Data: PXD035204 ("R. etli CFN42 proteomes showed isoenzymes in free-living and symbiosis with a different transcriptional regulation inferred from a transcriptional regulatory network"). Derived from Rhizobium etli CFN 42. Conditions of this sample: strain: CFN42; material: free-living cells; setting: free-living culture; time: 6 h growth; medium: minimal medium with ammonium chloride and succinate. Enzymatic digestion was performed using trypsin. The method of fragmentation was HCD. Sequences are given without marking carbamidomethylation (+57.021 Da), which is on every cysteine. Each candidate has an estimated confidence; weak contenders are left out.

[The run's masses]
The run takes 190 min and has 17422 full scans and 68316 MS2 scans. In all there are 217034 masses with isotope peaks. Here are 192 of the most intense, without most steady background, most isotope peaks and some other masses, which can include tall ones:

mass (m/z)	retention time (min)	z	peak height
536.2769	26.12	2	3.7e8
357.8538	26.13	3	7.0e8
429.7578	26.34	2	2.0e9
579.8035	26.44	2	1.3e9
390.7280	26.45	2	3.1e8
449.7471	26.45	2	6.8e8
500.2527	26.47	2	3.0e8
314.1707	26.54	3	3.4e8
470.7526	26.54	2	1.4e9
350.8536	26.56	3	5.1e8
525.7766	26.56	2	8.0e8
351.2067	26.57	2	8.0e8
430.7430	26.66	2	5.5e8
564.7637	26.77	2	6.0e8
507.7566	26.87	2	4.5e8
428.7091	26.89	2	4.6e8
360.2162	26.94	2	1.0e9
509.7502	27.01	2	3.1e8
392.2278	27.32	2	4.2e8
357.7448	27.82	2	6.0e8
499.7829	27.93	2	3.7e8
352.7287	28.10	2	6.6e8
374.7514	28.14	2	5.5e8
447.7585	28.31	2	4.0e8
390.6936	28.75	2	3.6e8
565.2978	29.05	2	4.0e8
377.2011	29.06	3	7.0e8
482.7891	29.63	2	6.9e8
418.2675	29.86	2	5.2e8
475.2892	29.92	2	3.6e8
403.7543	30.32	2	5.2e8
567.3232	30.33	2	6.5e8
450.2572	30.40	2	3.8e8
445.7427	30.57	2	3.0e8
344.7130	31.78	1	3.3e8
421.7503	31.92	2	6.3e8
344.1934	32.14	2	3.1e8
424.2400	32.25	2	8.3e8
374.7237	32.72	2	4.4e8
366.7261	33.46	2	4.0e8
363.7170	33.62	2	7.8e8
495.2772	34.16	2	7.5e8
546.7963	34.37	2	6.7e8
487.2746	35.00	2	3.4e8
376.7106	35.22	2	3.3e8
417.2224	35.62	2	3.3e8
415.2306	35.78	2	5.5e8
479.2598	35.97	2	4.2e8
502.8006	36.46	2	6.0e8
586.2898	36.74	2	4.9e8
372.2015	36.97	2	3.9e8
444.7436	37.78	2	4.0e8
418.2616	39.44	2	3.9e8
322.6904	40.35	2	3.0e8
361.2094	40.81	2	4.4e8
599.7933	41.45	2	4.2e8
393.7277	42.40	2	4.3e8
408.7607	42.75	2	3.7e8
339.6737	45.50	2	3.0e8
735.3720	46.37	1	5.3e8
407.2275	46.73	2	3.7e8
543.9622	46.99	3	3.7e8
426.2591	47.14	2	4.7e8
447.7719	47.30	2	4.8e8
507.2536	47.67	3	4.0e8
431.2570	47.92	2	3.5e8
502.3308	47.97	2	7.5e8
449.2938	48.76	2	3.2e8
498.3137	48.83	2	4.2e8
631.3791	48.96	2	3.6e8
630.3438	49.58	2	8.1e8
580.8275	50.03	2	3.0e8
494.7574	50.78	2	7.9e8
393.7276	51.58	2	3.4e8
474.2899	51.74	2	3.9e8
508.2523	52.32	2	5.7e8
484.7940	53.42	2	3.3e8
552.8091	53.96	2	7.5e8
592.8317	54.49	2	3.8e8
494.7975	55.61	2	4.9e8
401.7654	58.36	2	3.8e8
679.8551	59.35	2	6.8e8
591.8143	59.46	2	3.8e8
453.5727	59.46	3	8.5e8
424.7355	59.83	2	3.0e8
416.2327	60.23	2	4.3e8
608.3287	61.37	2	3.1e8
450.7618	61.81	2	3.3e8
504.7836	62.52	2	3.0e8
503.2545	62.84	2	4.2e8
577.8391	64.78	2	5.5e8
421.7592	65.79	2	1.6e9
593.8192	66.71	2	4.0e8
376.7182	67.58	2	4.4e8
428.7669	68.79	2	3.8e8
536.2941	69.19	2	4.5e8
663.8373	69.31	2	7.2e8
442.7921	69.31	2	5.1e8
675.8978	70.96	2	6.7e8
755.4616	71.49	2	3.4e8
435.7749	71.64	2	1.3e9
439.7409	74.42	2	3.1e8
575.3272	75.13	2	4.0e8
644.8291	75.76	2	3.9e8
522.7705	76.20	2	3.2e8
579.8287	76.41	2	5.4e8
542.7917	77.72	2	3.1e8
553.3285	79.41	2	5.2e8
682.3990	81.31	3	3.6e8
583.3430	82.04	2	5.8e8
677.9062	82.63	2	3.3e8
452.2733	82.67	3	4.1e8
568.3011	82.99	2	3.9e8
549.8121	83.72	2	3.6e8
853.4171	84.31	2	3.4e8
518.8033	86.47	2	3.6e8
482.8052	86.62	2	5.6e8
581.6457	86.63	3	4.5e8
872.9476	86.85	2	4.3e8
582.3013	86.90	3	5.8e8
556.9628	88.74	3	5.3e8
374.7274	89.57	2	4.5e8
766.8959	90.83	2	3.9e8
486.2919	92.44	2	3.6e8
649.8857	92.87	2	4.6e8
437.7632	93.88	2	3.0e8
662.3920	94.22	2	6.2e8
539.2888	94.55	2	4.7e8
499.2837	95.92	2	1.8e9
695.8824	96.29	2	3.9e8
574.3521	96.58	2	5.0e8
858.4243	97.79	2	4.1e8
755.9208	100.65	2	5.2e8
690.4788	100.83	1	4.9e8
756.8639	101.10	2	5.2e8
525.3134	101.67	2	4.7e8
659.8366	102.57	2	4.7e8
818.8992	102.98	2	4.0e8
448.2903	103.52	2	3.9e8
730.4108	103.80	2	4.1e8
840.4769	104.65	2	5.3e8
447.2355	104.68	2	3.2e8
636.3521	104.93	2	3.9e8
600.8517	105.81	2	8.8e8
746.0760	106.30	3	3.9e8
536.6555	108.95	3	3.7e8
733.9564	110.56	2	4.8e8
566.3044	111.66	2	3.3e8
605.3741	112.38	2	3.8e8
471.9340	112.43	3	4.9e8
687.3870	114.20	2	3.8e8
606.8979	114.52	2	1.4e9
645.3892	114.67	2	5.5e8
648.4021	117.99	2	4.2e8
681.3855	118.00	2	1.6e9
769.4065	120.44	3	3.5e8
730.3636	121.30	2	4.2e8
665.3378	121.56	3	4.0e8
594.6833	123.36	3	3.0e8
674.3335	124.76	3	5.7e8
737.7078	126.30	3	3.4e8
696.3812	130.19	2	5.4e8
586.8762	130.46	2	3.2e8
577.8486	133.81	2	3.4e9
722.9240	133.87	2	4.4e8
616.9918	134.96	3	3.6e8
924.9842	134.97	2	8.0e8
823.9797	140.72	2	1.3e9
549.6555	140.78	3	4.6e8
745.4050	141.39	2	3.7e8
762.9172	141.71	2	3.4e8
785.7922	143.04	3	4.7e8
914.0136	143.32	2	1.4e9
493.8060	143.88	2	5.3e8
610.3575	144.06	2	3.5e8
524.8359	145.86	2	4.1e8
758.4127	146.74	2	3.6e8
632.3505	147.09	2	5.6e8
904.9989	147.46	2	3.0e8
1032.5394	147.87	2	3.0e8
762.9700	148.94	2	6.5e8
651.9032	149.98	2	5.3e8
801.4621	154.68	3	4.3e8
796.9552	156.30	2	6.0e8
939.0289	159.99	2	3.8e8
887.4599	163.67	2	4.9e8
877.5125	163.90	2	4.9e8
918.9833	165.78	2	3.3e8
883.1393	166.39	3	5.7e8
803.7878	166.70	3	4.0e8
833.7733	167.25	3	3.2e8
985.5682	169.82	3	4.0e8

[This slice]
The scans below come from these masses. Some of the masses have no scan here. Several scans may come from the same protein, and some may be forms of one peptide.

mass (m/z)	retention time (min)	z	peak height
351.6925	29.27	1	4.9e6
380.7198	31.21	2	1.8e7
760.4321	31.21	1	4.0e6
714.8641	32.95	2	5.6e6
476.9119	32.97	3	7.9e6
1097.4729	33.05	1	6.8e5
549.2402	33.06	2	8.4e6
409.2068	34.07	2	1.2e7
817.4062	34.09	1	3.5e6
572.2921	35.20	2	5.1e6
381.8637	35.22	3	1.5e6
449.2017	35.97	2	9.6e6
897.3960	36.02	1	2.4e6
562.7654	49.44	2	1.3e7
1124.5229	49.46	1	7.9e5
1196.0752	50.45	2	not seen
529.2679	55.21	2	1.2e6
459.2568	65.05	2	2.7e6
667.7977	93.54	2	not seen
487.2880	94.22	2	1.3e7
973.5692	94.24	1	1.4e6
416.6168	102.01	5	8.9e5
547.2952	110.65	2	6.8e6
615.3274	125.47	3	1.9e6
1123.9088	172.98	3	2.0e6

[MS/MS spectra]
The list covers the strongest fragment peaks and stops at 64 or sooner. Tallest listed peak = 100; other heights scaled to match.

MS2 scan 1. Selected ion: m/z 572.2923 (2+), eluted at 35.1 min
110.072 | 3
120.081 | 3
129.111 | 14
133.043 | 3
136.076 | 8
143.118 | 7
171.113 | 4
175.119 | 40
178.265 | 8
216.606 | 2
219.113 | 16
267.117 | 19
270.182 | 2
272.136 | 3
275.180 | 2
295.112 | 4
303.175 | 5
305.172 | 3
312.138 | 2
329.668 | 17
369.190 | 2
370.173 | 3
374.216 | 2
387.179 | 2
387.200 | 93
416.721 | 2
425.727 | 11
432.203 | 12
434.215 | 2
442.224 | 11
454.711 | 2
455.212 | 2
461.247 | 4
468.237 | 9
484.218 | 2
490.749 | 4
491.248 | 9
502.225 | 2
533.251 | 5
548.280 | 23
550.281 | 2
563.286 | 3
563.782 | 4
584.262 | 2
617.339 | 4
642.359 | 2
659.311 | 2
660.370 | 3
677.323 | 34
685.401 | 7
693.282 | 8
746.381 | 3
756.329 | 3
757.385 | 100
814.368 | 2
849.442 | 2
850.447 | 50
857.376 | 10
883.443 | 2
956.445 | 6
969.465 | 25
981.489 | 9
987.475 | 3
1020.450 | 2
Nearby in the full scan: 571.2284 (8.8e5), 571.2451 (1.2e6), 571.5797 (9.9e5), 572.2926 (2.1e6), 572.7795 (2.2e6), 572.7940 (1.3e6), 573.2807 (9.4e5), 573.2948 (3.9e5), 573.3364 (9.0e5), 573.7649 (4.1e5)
Top candidate: GIVTDRDPDR
Estimated probability: 99%
Other candidates: -
Protein: D-amino acid dehydrogenase (dadA, Q2JYL0)
Annotated peaks: {"y1": 175.119, "y3": 387.200, "y4": 502.225, "y5++": 329.668, "y6++": 387.179, "b2": 171.113, "b3": 270.182, "b6": 642.359, "b7": 757.385, "b9": 969.465, "y2-H2O": 272.136, "y3-H2O": 369.190, "y3-NH3": 370.173, "y4-H2O": 484.218, "y6-NH3": 756.329, "y7-NH3": 857.376, "y8-NH3": 956.445, "a2": 143.118, "precursor-H2O++": 563.286, "precursor-NH3++": 563.782}

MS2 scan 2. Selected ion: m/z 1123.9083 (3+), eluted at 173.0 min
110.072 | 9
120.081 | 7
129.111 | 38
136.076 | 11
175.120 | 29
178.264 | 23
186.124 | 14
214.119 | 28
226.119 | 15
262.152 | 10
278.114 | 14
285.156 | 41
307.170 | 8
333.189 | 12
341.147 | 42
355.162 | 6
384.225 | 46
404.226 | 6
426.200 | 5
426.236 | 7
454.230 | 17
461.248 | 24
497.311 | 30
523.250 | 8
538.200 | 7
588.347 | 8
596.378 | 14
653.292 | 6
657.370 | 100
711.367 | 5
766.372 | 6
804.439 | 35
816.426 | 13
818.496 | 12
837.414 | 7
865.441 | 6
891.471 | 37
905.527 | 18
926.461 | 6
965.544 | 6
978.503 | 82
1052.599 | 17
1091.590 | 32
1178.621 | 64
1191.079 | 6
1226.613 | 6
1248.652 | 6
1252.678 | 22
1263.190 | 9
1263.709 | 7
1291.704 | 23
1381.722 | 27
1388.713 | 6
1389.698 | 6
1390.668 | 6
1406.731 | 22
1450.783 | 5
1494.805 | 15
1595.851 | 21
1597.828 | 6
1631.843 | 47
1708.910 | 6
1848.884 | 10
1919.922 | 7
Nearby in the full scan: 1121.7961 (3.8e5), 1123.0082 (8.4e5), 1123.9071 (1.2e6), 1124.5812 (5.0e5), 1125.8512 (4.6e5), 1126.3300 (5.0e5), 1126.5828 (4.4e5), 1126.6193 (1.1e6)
Top candidate: NVAVIVSGPGAEATLAAGCPQDLSLSSFPVGAASR
Estimated probability: 99%
Other candidates: -
Protein: Sarcosine oxidase gamma subunit protein (soxGch, Q2K481)
Annotated peaks: {"y1": 175.120, "y2": 262.152, "y3": 333.189, "y4": 404.226, "y5": 461.248, "y7": 657.370, "y8": 804.439, "y9": 891.471, "y10": 978.503, "y11": 1091.590, "y12": 1178.621, "y13": 1291.704, "y14": 1406.731, "y16": 1631.843, "y16++": 816.426, "y18": 1848.884, "y19": 1919.922, "b2": 214.119, "b3": 285.156, "b4": 384.225, "b5": 497.311, "b6": 596.378, "b11": 965.544, "b16": 1450.783, "y14-H2O": 1388.713, "y14-NH3": 1389.698, "b14-H2O": 1248.652, "a2": 186.124, "internal PQ": 226.119, "internal PQD": 341.147, "internal PGAE": 355.162, "internal PGAEA": 426.200, "internal PQDL": 454.230, "imm F": 120.081}

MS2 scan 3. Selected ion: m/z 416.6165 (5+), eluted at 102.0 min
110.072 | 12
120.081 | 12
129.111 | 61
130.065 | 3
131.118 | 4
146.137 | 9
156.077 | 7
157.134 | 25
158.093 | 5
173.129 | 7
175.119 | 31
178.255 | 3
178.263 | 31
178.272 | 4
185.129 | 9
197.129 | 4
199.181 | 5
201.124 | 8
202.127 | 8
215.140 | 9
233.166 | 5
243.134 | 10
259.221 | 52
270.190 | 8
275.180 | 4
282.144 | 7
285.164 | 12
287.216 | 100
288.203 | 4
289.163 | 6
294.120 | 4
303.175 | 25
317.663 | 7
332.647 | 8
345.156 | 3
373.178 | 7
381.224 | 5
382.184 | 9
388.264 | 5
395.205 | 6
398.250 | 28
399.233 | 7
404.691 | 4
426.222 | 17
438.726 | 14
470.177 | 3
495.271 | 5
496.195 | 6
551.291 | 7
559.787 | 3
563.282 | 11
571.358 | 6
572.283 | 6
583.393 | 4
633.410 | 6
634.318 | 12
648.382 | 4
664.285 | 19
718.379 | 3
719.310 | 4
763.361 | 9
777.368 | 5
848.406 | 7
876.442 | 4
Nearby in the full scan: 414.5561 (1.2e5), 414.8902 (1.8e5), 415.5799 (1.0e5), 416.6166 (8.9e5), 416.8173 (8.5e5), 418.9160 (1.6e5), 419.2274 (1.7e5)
Top candidate: ALPAHGWDIEILEAHHNR
Estimated probability: 99%
Other candidates: -
Protein: 4-hydroxy-tetrahydrodipicolinate reductase (dapB, Q2K721)
Annotated peaks: {"y1": 175.119, "y2": 289.163, "y3": 426.222, "y4": 563.282, "y4++": 282.144, "y5": 634.318, "y5++": 317.663, "y6": 763.361, "y6++": 382.184, "y7": 876.442, "y7++": 438.726, "y8++": 495.271, "y9++": 559.787, "b2": 185.129, "b8": 848.406, "y1-NH3": 158.093, "y6-H2O++": 373.178, "a2": 157.134, "internal HGWD": 496.195, "internal PAHGWD": 664.285, "imm H": 110.072}

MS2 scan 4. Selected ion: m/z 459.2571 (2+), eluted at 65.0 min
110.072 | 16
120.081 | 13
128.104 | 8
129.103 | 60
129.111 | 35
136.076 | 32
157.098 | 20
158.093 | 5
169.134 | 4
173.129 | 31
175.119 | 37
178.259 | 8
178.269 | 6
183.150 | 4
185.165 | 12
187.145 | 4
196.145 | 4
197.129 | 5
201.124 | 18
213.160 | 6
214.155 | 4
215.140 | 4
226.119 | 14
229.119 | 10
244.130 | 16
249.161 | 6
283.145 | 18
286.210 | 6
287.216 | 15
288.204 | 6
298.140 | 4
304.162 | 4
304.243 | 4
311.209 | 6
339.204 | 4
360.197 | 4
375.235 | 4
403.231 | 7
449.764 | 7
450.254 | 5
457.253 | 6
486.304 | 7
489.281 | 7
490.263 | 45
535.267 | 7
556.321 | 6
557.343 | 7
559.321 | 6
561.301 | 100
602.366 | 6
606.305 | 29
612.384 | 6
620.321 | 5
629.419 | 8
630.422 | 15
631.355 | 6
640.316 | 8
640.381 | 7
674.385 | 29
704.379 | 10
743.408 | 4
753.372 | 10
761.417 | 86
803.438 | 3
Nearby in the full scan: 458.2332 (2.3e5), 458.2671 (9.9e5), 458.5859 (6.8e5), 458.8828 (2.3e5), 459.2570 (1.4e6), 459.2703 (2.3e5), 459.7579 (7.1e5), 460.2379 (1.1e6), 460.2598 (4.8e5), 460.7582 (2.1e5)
Top candidate: GVSLASVER
Estimated probability: 99%
Other candidates: -
Protein: 4-hydroxy-tetrahydrodipicolinate reductase (dapB, Q2K721)
Annotated peaks: {"y1": 175.119, "y2": 304.162, "y3": 403.231, "y4": 490.263, "y5": 561.301, "y6": 674.385, "y7": 761.417, "b2": 157.098, "b3": 244.130, "y1-NH3": 158.093, "y7-H2O": 743.408, "b3-H2O": 226.119, "b4-H2O": 339.204, "a2": 129.103, "precursor-H2O++": 450.254, "internal SL-CO": 173.129, "internal SL": 201.124, "internal VE": 229.119}

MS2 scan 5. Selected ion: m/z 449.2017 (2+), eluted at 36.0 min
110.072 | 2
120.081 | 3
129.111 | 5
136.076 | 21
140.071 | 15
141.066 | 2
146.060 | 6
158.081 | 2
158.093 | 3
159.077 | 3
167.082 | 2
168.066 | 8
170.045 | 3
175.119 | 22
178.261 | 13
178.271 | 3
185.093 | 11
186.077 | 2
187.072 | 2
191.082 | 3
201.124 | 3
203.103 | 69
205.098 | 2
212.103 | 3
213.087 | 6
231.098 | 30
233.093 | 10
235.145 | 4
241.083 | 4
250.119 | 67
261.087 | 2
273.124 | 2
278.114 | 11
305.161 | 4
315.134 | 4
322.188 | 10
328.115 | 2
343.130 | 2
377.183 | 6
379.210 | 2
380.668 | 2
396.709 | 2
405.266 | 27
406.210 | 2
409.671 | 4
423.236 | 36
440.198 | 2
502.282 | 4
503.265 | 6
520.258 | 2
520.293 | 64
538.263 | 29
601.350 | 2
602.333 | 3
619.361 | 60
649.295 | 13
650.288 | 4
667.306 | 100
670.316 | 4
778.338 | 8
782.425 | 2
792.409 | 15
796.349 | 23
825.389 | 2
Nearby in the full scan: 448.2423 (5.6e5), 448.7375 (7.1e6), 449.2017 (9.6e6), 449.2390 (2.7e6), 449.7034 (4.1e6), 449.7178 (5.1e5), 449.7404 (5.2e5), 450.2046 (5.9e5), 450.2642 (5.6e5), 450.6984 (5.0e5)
Top candidate: TEEDTFR
Estimated probability: 99%
Other candidates: -
Protein: Sarcosine oxidase gamma subunit protein (soxGch, Q2K481)
Annotated peaks: {"y1": 175.119, "y2": 322.188, "y3": 423.236, "y4": 538.263, "y5": 667.306, "y6": 796.349, "b2": 231.098, "y1-NH3": 158.093, "y2-NH3": 305.161, "y3-NH3": 406.210, "y4-H2O": 520.258, "y5-H2O": 649.295, "y6-H2O": 778.338, "b2-H2O": 213.087, "a2": 203.103, "precursor-H2O++": 440.198, "imm F": 120.081}

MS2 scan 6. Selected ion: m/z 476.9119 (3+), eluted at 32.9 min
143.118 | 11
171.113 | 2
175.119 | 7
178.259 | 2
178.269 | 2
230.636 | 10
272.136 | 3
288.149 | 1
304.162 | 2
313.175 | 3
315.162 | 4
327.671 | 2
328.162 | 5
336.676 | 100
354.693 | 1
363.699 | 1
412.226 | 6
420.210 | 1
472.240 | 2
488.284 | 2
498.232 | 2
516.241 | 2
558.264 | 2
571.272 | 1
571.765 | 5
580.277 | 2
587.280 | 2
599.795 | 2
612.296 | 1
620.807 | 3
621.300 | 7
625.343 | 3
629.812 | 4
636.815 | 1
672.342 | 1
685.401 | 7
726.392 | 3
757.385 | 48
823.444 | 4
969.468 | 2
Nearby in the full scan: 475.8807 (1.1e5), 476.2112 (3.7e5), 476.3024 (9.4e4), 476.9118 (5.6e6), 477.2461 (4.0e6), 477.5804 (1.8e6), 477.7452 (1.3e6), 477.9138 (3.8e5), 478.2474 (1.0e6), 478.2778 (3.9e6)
Compared with scan 1, this peptide measures about 285.14 Da heavier. Shared peaks include that scan's b2, b7, b9 and y1. Moved by the same mass, divided by the ion's charge: that scan's y3 to 672.342 (y5 here), y5++ to 472.240 (y7++ here).
Top candidate: GIVTDRDPDRER
Estimated probability: 99%
Other candidates: -
Protein: D-amino acid dehydrogenase (dadA, Q2JYL0)
Annotated peaks: {"y1": 175.119, "y2": 304.162, "y3++": 230.636, "y4++": 288.149, "y5": 672.342, "y5++": 336.676, "y7++": 472.240, "y9++": 580.277, "y10++": 629.812, "y10+++": 420.210, "b2": 171.113, "b7": 757.385, "b9": 969.468, "y4-NH3": 558.264, "y5-H2O++": 327.671, "y5-NH3++": 328.162, "y9-H2O++": 571.272, "y9-NH3++": 571.765, "y10-H2O++": 620.807, "y10-NH3++": 621.300, "a2": 143.118, "internal DR": 272.136, "internal PDRE": 498.232}
Looks chimeric with: MPTHEIAR (2+, m/z 477.75): y4 488.284, y5 625.343, y6 726.392, y7 823.444

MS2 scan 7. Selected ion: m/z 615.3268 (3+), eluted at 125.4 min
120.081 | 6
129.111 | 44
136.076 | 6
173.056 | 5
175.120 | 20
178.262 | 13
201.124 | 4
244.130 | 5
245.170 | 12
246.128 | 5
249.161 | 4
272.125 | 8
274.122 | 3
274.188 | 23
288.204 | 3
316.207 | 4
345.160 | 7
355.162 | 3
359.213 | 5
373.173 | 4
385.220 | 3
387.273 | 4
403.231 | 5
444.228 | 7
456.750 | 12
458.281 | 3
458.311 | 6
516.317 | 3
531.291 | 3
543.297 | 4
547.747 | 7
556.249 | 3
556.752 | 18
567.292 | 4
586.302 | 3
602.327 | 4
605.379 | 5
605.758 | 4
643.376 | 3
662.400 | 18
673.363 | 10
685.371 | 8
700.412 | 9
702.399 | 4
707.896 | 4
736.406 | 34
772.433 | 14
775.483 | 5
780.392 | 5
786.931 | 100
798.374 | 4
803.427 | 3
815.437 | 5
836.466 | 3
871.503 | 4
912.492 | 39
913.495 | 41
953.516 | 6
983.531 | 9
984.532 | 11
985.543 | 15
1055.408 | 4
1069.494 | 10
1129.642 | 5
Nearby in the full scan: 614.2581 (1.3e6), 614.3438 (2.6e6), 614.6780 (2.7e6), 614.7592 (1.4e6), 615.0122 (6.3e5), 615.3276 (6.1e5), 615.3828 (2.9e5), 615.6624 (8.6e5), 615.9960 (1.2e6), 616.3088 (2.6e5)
Top candidate: DGVTGERPAGEIGFAVLR
Estimated probability: 99%
Other candidates: -
Protein: 4-hydroxy-tetrahydrodipicolinate reductase (dapB, Q2K721)
Annotated peaks: {"y1": 175.120, "y2": 288.204, "y3": 387.273, "y4": 458.311, "y5": 605.379, "y6": 662.400, "y7": 775.483, "y11": 1129.642, "y12++": 643.376, "y13++": 707.896, "y14++": 736.406, "y15++": 786.931, "y16++": 836.466, "b2": 173.056, "b3": 272.125, "b4": 373.173, "b11": 1069.494, "b4-H2O": 355.162, "a3": 244.130, "imm F": 120.081}

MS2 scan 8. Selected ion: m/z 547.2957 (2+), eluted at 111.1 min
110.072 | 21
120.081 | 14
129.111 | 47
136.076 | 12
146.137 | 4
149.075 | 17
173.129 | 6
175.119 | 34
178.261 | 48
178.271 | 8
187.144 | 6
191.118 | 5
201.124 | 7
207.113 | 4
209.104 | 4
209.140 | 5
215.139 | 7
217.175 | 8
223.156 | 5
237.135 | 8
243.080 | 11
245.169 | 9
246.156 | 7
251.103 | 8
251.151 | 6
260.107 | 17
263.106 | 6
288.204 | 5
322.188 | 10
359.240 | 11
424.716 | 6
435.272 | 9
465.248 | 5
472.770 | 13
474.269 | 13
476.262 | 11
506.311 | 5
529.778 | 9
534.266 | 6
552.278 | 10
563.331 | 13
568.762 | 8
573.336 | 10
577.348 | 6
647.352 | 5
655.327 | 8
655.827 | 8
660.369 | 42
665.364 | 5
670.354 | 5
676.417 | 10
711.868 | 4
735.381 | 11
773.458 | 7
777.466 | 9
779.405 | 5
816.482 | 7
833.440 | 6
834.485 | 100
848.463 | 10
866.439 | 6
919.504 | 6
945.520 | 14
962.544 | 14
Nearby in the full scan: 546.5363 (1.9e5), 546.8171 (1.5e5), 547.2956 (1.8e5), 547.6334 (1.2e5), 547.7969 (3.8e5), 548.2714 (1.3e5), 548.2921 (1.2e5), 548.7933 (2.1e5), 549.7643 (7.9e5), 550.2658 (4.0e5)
Top candidate: MQGTLQLFR
Estimated probability: 99%
Other candidates: -
Protein: D-amino acid dehydrogenase (dadA, Q2JYL0)
Annotated peaks: {"y1": 175.119, "y2": 322.188, "y3": 435.272, "y4": 563.331, "y5": 676.417, "y6": 777.466, "y7": 834.485, "y8": 962.544, "b2": 260.107, "y7-H2O": 816.482, "y8-NH3": 945.520, "y8-H2O++": 472.770, "b2-NH3": 243.080, "imm F": 120.081}
Looks chimeric with: HVVESLNSLSVDIAR (3+, m/z 546.97): b2 237.135, y2 246.156, y3 359.240, b4 465.248, y4 474.269, b5 552.278, y5 573.336, y6 660.369, b6 665.364, y7 773.458, b7 779.405, b8 866.439

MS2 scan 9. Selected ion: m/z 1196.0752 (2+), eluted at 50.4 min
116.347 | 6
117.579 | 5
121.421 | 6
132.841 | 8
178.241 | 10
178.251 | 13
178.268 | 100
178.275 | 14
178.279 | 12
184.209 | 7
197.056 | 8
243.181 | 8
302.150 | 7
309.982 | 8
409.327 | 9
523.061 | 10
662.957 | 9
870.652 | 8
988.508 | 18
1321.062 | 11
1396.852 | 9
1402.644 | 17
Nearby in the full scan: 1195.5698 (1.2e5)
Top candidate: no reliable match

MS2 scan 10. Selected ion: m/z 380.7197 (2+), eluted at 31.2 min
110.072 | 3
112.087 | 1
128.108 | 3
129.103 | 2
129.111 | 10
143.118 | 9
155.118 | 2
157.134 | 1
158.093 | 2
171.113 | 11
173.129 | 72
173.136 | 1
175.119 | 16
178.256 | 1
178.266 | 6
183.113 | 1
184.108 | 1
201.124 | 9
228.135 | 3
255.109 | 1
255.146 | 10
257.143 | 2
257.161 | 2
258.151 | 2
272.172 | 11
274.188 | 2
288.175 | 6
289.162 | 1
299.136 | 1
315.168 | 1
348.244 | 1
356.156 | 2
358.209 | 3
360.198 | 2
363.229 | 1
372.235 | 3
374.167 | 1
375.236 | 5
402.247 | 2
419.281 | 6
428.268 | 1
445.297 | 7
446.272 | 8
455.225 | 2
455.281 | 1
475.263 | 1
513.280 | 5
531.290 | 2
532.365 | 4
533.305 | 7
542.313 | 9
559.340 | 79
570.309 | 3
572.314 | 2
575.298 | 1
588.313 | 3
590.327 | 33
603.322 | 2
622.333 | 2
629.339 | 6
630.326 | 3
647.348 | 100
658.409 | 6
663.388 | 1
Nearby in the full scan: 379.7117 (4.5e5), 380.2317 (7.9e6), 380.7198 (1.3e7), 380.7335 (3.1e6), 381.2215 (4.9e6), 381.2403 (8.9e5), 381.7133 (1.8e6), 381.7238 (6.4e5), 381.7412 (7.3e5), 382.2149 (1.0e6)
Top candidate: LGGSATVR
Estimated probability: 99%
Other candidates: -
Protein: Sarcosine oxidase gamma subunit protein (soxGch, Q2K481)
Annotated peaks: {"y1": 175.119, "y2": 274.188, "y3": 375.236, "y4": 446.272, "y5": 533.305, "y6": 590.327, "y7": 647.348, "b2": 171.113, "b3": 228.135, "b4": 315.168, "y1-NH3": 158.093, "y2-NH3": 257.161, "y3-NH3": 358.209, "y5-H2O++": 258.151, "y6-H2O": 572.314, "y7-H2O": 629.339, "y7-NH3": 630.326, "a2": 143.118, "internal TV-CO": 173.129, "internal TV-H2O": 183.113, "internal TV": 201.124, "imm R-NH3": 112.087}

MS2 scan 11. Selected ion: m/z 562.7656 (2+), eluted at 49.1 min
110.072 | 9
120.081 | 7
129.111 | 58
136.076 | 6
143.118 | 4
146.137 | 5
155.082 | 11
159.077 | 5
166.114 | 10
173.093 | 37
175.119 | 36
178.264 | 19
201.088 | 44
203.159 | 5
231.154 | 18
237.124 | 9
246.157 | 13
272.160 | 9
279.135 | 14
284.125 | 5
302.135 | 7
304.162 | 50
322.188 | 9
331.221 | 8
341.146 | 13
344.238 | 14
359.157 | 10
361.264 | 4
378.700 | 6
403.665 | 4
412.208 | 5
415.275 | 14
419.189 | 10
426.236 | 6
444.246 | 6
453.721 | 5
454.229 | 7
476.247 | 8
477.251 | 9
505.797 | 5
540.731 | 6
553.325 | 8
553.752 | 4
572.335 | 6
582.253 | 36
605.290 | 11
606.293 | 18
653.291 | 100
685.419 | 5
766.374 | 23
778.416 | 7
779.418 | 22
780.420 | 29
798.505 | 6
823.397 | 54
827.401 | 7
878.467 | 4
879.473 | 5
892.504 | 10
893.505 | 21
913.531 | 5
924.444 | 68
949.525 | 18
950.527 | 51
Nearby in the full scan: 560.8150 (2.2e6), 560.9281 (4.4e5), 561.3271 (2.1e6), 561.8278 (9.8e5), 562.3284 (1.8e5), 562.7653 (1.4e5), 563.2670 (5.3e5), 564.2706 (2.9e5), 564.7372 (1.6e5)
Top candidate: AETGIAYDER
Estimated probability: 99%
Other candidates: -
Protein: D-amino acid dehydrogenase (dadA, Q2JYL0)
Annotated peaks: {"y1": 175.119, "y2": 304.162, "y3": 419.189, "y4": 582.253, "y5": 653.291, "y6": 766.374, "y7": 823.397, "y8": 924.444, "b2": 201.088, "b3": 302.135, "b4": 359.157, "y8-H2O++": 453.721, "b3-H2O": 284.125, "b4-H2O": 341.146, "b5-H2O": 454.229, "a2": 173.093, "internal TG": 159.077, "internal TGI": 272.160, "imm Y": 136.076}

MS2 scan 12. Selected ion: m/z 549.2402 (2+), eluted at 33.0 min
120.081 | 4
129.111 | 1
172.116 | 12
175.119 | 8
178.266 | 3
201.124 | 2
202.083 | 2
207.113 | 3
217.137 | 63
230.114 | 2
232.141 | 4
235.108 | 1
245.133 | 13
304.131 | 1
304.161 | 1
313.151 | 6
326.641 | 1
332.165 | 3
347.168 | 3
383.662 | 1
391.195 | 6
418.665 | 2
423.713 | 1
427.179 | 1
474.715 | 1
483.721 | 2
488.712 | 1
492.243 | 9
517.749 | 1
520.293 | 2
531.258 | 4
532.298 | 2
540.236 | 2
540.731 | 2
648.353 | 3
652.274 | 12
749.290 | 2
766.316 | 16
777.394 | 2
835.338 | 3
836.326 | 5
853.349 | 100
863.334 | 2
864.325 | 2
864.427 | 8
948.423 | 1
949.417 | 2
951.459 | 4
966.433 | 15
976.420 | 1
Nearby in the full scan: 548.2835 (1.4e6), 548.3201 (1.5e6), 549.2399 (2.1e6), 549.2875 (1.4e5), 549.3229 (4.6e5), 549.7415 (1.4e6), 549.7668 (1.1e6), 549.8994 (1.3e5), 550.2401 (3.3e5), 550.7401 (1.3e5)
Top candidate: MLSNCTSER
Estimated probability: 99%
Other candidates: -
Protein: D-amino acid dehydrogenase (dadA, Q2JYL0)
Annotated peaks: {"y1": 175.119, "y2": 304.161, "y3": 391.195, "y4": 492.243, "y5": 652.274, "y5++": 326.641, "y6": 766.316, "y6++": 383.662, "y7": 853.349, "y7++": 427.179, "y8": 966.433, "y8++": 483.721, "b2": 245.133, "b3": 332.165, "y6-NH3": 749.290, "y7-H2O": 835.338, "y7-NH3": 836.326, "y7-NH3++": 418.665, "y8-H2O": 948.423, "y8-H2O++": 474.715, "a2": 217.137, "precursor-H2O++": 540.236, "precursor-NH3++": 540.731, "internal LS": 201.124, "internal SN": 202.083}

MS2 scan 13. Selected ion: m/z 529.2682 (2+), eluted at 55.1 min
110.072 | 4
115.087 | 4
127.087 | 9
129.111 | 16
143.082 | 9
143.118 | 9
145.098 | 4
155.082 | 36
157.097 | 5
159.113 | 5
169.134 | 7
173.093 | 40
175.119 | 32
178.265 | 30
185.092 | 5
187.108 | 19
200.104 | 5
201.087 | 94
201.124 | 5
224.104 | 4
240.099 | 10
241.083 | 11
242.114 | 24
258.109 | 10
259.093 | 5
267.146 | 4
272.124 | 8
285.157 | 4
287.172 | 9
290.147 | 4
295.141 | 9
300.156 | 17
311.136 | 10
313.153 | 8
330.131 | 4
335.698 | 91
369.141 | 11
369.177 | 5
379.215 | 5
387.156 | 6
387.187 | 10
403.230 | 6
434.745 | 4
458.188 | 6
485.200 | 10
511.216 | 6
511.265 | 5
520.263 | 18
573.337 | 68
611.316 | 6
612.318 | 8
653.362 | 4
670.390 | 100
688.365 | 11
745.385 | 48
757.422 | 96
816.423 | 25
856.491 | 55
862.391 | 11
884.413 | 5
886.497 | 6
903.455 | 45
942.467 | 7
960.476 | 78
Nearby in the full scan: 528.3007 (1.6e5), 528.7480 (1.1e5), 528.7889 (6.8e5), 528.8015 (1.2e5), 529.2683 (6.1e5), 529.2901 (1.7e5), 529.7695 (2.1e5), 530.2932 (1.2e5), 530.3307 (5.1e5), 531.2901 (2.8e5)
Top candidate: PGSAGDGLIDR
Estimated probability: 99%
Other candidates: -
Protein: 4-hydroxy-tetrahydrodipicolinate reductase (dapB, Q2K721)
Annotated peaks: {"y1": 175.119, "y2": 290.147, "y3": 403.230, "y5": 573.337, "y5++": 287.172, "y6": 688.365, "y7": 745.385, "y8": 816.423, "y9": 903.455, "y10": 960.476, "b2": 155.082, "b3": 242.114, "b4": 313.153, "b6": 485.200, "y10-H2O": 942.467, "b3-H2O": 224.104, "b4-H2O": 295.141, "a2": 127.087, "a4": 285.157, "precursor-H2O++": 520.263}

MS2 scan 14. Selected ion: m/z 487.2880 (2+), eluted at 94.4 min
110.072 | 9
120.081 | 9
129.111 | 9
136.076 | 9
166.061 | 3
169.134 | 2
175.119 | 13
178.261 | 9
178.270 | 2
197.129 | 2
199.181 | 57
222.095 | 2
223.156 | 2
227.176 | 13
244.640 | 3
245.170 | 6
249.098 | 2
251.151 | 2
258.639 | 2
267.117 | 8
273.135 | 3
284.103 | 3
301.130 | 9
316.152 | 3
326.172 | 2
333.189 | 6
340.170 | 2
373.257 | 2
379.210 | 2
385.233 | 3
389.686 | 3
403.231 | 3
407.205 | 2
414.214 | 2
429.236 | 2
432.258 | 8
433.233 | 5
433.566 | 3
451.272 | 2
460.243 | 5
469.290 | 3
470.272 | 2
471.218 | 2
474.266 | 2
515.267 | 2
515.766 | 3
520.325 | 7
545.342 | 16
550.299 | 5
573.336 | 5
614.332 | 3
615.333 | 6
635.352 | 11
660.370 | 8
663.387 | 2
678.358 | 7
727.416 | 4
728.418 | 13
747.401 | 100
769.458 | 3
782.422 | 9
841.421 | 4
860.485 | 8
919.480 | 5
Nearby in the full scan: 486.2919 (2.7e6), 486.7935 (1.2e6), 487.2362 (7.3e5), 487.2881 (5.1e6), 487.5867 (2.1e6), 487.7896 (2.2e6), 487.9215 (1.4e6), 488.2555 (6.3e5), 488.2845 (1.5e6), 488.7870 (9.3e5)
Top candidate: LISDLVSAR
Estimated probability: 99%
Other candidates: -
Protein: D-amino acid dehydrogenase (dadA, Q2JYL0)
Annotated peaks: {"y1": 175.119, "y3": 333.189, "y4": 432.258, "y5": 545.342, "y6": 660.370, "y7": 747.401, "y8": 860.485, "b2": 227.176, "b4": 429.236, "b7": 728.418, "a2": 199.181, "internal ISD": 316.152}
Looks chimeric with: YHIQHFDFVVR (3+, m/z 487.59): b2 301.130, y3 373.257, b3 414.214, y4 520.325, y5 635.352, y6 782.422, y7 919.480

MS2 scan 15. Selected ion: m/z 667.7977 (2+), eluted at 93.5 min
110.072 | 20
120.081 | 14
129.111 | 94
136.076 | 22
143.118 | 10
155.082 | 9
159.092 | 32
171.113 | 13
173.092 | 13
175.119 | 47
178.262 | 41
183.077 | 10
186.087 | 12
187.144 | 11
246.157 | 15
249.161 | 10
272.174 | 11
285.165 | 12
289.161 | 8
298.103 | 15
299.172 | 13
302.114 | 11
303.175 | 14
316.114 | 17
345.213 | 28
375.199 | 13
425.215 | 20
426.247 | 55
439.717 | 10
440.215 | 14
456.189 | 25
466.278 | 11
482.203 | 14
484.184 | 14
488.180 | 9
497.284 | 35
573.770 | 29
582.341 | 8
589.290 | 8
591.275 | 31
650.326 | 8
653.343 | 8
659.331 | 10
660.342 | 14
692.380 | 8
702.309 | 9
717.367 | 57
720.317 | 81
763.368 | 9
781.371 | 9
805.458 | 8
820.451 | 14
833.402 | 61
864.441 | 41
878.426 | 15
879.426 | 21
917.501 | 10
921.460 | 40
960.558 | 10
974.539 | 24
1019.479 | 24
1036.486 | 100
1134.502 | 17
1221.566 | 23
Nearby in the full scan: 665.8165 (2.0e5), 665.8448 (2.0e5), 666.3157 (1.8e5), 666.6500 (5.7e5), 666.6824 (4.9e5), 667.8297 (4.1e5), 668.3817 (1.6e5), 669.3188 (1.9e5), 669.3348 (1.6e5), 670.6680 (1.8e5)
Top candidate: EADWLETDEAR
Estimated probability: 99%
Other candidates: -
Protein: Vicibactin biosynthesis non-ribosomal peptide synthase protein (vbsS, Q2JYI9)
Annotated peaks: {"y1": 175.119, "y2": 246.157, "y3": 375.199, "y5": 591.275, "y6": 720.317, "y7": 833.402, "y8": 1019.479, "y9": 1134.502, "b3": 316.114, "y6-H2O": 702.309, "b2-H2O": 183.077, "b3-H2O": 298.103, "b4-H2O": 484.184, "a2": 173.092, "imm W": 159.092}

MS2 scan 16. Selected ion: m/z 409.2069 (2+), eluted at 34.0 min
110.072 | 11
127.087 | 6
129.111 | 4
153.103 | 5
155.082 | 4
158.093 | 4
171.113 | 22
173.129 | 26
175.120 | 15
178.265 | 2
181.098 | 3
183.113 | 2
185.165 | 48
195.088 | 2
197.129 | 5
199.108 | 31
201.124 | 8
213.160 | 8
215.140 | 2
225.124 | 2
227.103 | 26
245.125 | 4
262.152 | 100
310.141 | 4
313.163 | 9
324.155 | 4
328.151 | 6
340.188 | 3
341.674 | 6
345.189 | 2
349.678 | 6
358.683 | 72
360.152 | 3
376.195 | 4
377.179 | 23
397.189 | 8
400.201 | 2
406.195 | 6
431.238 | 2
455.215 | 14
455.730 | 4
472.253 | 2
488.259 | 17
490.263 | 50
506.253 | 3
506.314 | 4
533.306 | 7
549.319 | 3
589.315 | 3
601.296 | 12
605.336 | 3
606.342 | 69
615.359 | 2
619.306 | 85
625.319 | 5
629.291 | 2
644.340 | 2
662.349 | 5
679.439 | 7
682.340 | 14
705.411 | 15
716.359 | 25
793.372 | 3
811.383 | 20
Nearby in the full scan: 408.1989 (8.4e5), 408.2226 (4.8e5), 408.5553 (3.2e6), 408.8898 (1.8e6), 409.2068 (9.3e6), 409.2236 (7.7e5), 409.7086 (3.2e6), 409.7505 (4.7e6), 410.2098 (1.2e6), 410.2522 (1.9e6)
Top candidate: TPEIDSR
Estimated probability: 99%
Other candidates: -
Protein: D-amino acid dehydrogenase (dadA, Q2JYL0)
Annotated peaks: {"y1": 175.120, "y2": 262.152, "y3": 377.179, "y4": 490.263, "y5": 619.306, "y6": 716.359, "y6++": 358.683, "b2": 199.108, "b3": 328.151, "y1-NH3": 158.093, "y2-NH3": 245.125, "y3-NH3": 360.152, "y4-H2O": 472.253, "y5-H2O": 601.296, "y6-H2O++": 349.678, "b2-H2O": 181.098, "b3-H2O": 310.141, "a2": 171.113, "precursor-H2O++": 400.201, "internal PE": 227.103, "internal PEI": 340.188, "internal PEID": 455.215}
Looks chimeric with: LVTVEGHGNAAR (3+, m/z 408.56): b2 213.160, y4 431.238, y5 488.259, y6 625.319, y7 682.340, y8 811.383

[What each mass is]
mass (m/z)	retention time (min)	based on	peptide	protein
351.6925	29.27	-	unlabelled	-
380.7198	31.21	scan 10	LGGSATVR	soxGch
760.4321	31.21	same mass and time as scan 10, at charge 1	LGGSATVR	soxGch
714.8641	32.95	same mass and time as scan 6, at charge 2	GIVTDRDPDRER	dadA
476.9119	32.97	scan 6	GIVTDRDPDRER	dadA
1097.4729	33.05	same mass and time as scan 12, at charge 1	MLSNCTSER	dadA
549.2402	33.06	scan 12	MLSNCTSER	dadA
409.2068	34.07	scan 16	TPEIDSR	dadA
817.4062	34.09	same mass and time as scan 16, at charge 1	TPEIDSR	dadA
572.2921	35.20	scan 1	GIVTDRDPDR	dadA
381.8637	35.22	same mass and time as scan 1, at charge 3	GIVTDRDPDR	dadA
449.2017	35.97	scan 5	TEEDTFR	soxGch
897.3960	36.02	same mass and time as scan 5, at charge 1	TEEDTFR	soxGch
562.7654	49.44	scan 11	AETGIAYDER	dadA
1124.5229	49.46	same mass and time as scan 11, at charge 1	AETGIAYDER	dadA
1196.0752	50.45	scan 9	unlabelled	-
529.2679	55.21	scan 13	PGSAGDGLIDR	dapB
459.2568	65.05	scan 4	GVSLASVER	dapB
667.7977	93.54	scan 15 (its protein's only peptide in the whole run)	EADWLETDEAR	vbsS (rests on one peptide)
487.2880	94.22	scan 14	LISDLVSAR	dadA
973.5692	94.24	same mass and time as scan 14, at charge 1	LISDLVSAR	dadA
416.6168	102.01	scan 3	ALPAHGWDIEILEAHHNR	dapB
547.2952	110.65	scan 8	MQGTLQLFR	dadA
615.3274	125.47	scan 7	DGVTGERPAGEIGFAVLR	dapB
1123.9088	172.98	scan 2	NVAVIVSGPGAEATLAAGCPQDLSLSSFPVGAASR	soxGch

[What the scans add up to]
- Scans 1, 6, 8, 11, 12, 14 and 16: 7 peptides of D-amino acid dehydrogenase (dadA, Q2JYL0). These scans cover residues 92-100, 124-142, 236-247 and 399-414 of its 422 residues.
- Scans 2, 5 and 10: 3 peptides of Sarcosine oxidase gamma subunit protein (soxGch, Q2K481). These scans cover residues 15-22, 105-139 and 152-158 of its 182 residues.
- Scans 3, 4, 7 and 13: 4 peptides of 4-hydroxy-tetrahydrodipicolinate reductase (dapB, Q2K721). These scans cover residues 24-34, 115-132, 153-161 and 165-182 of its 248 residues.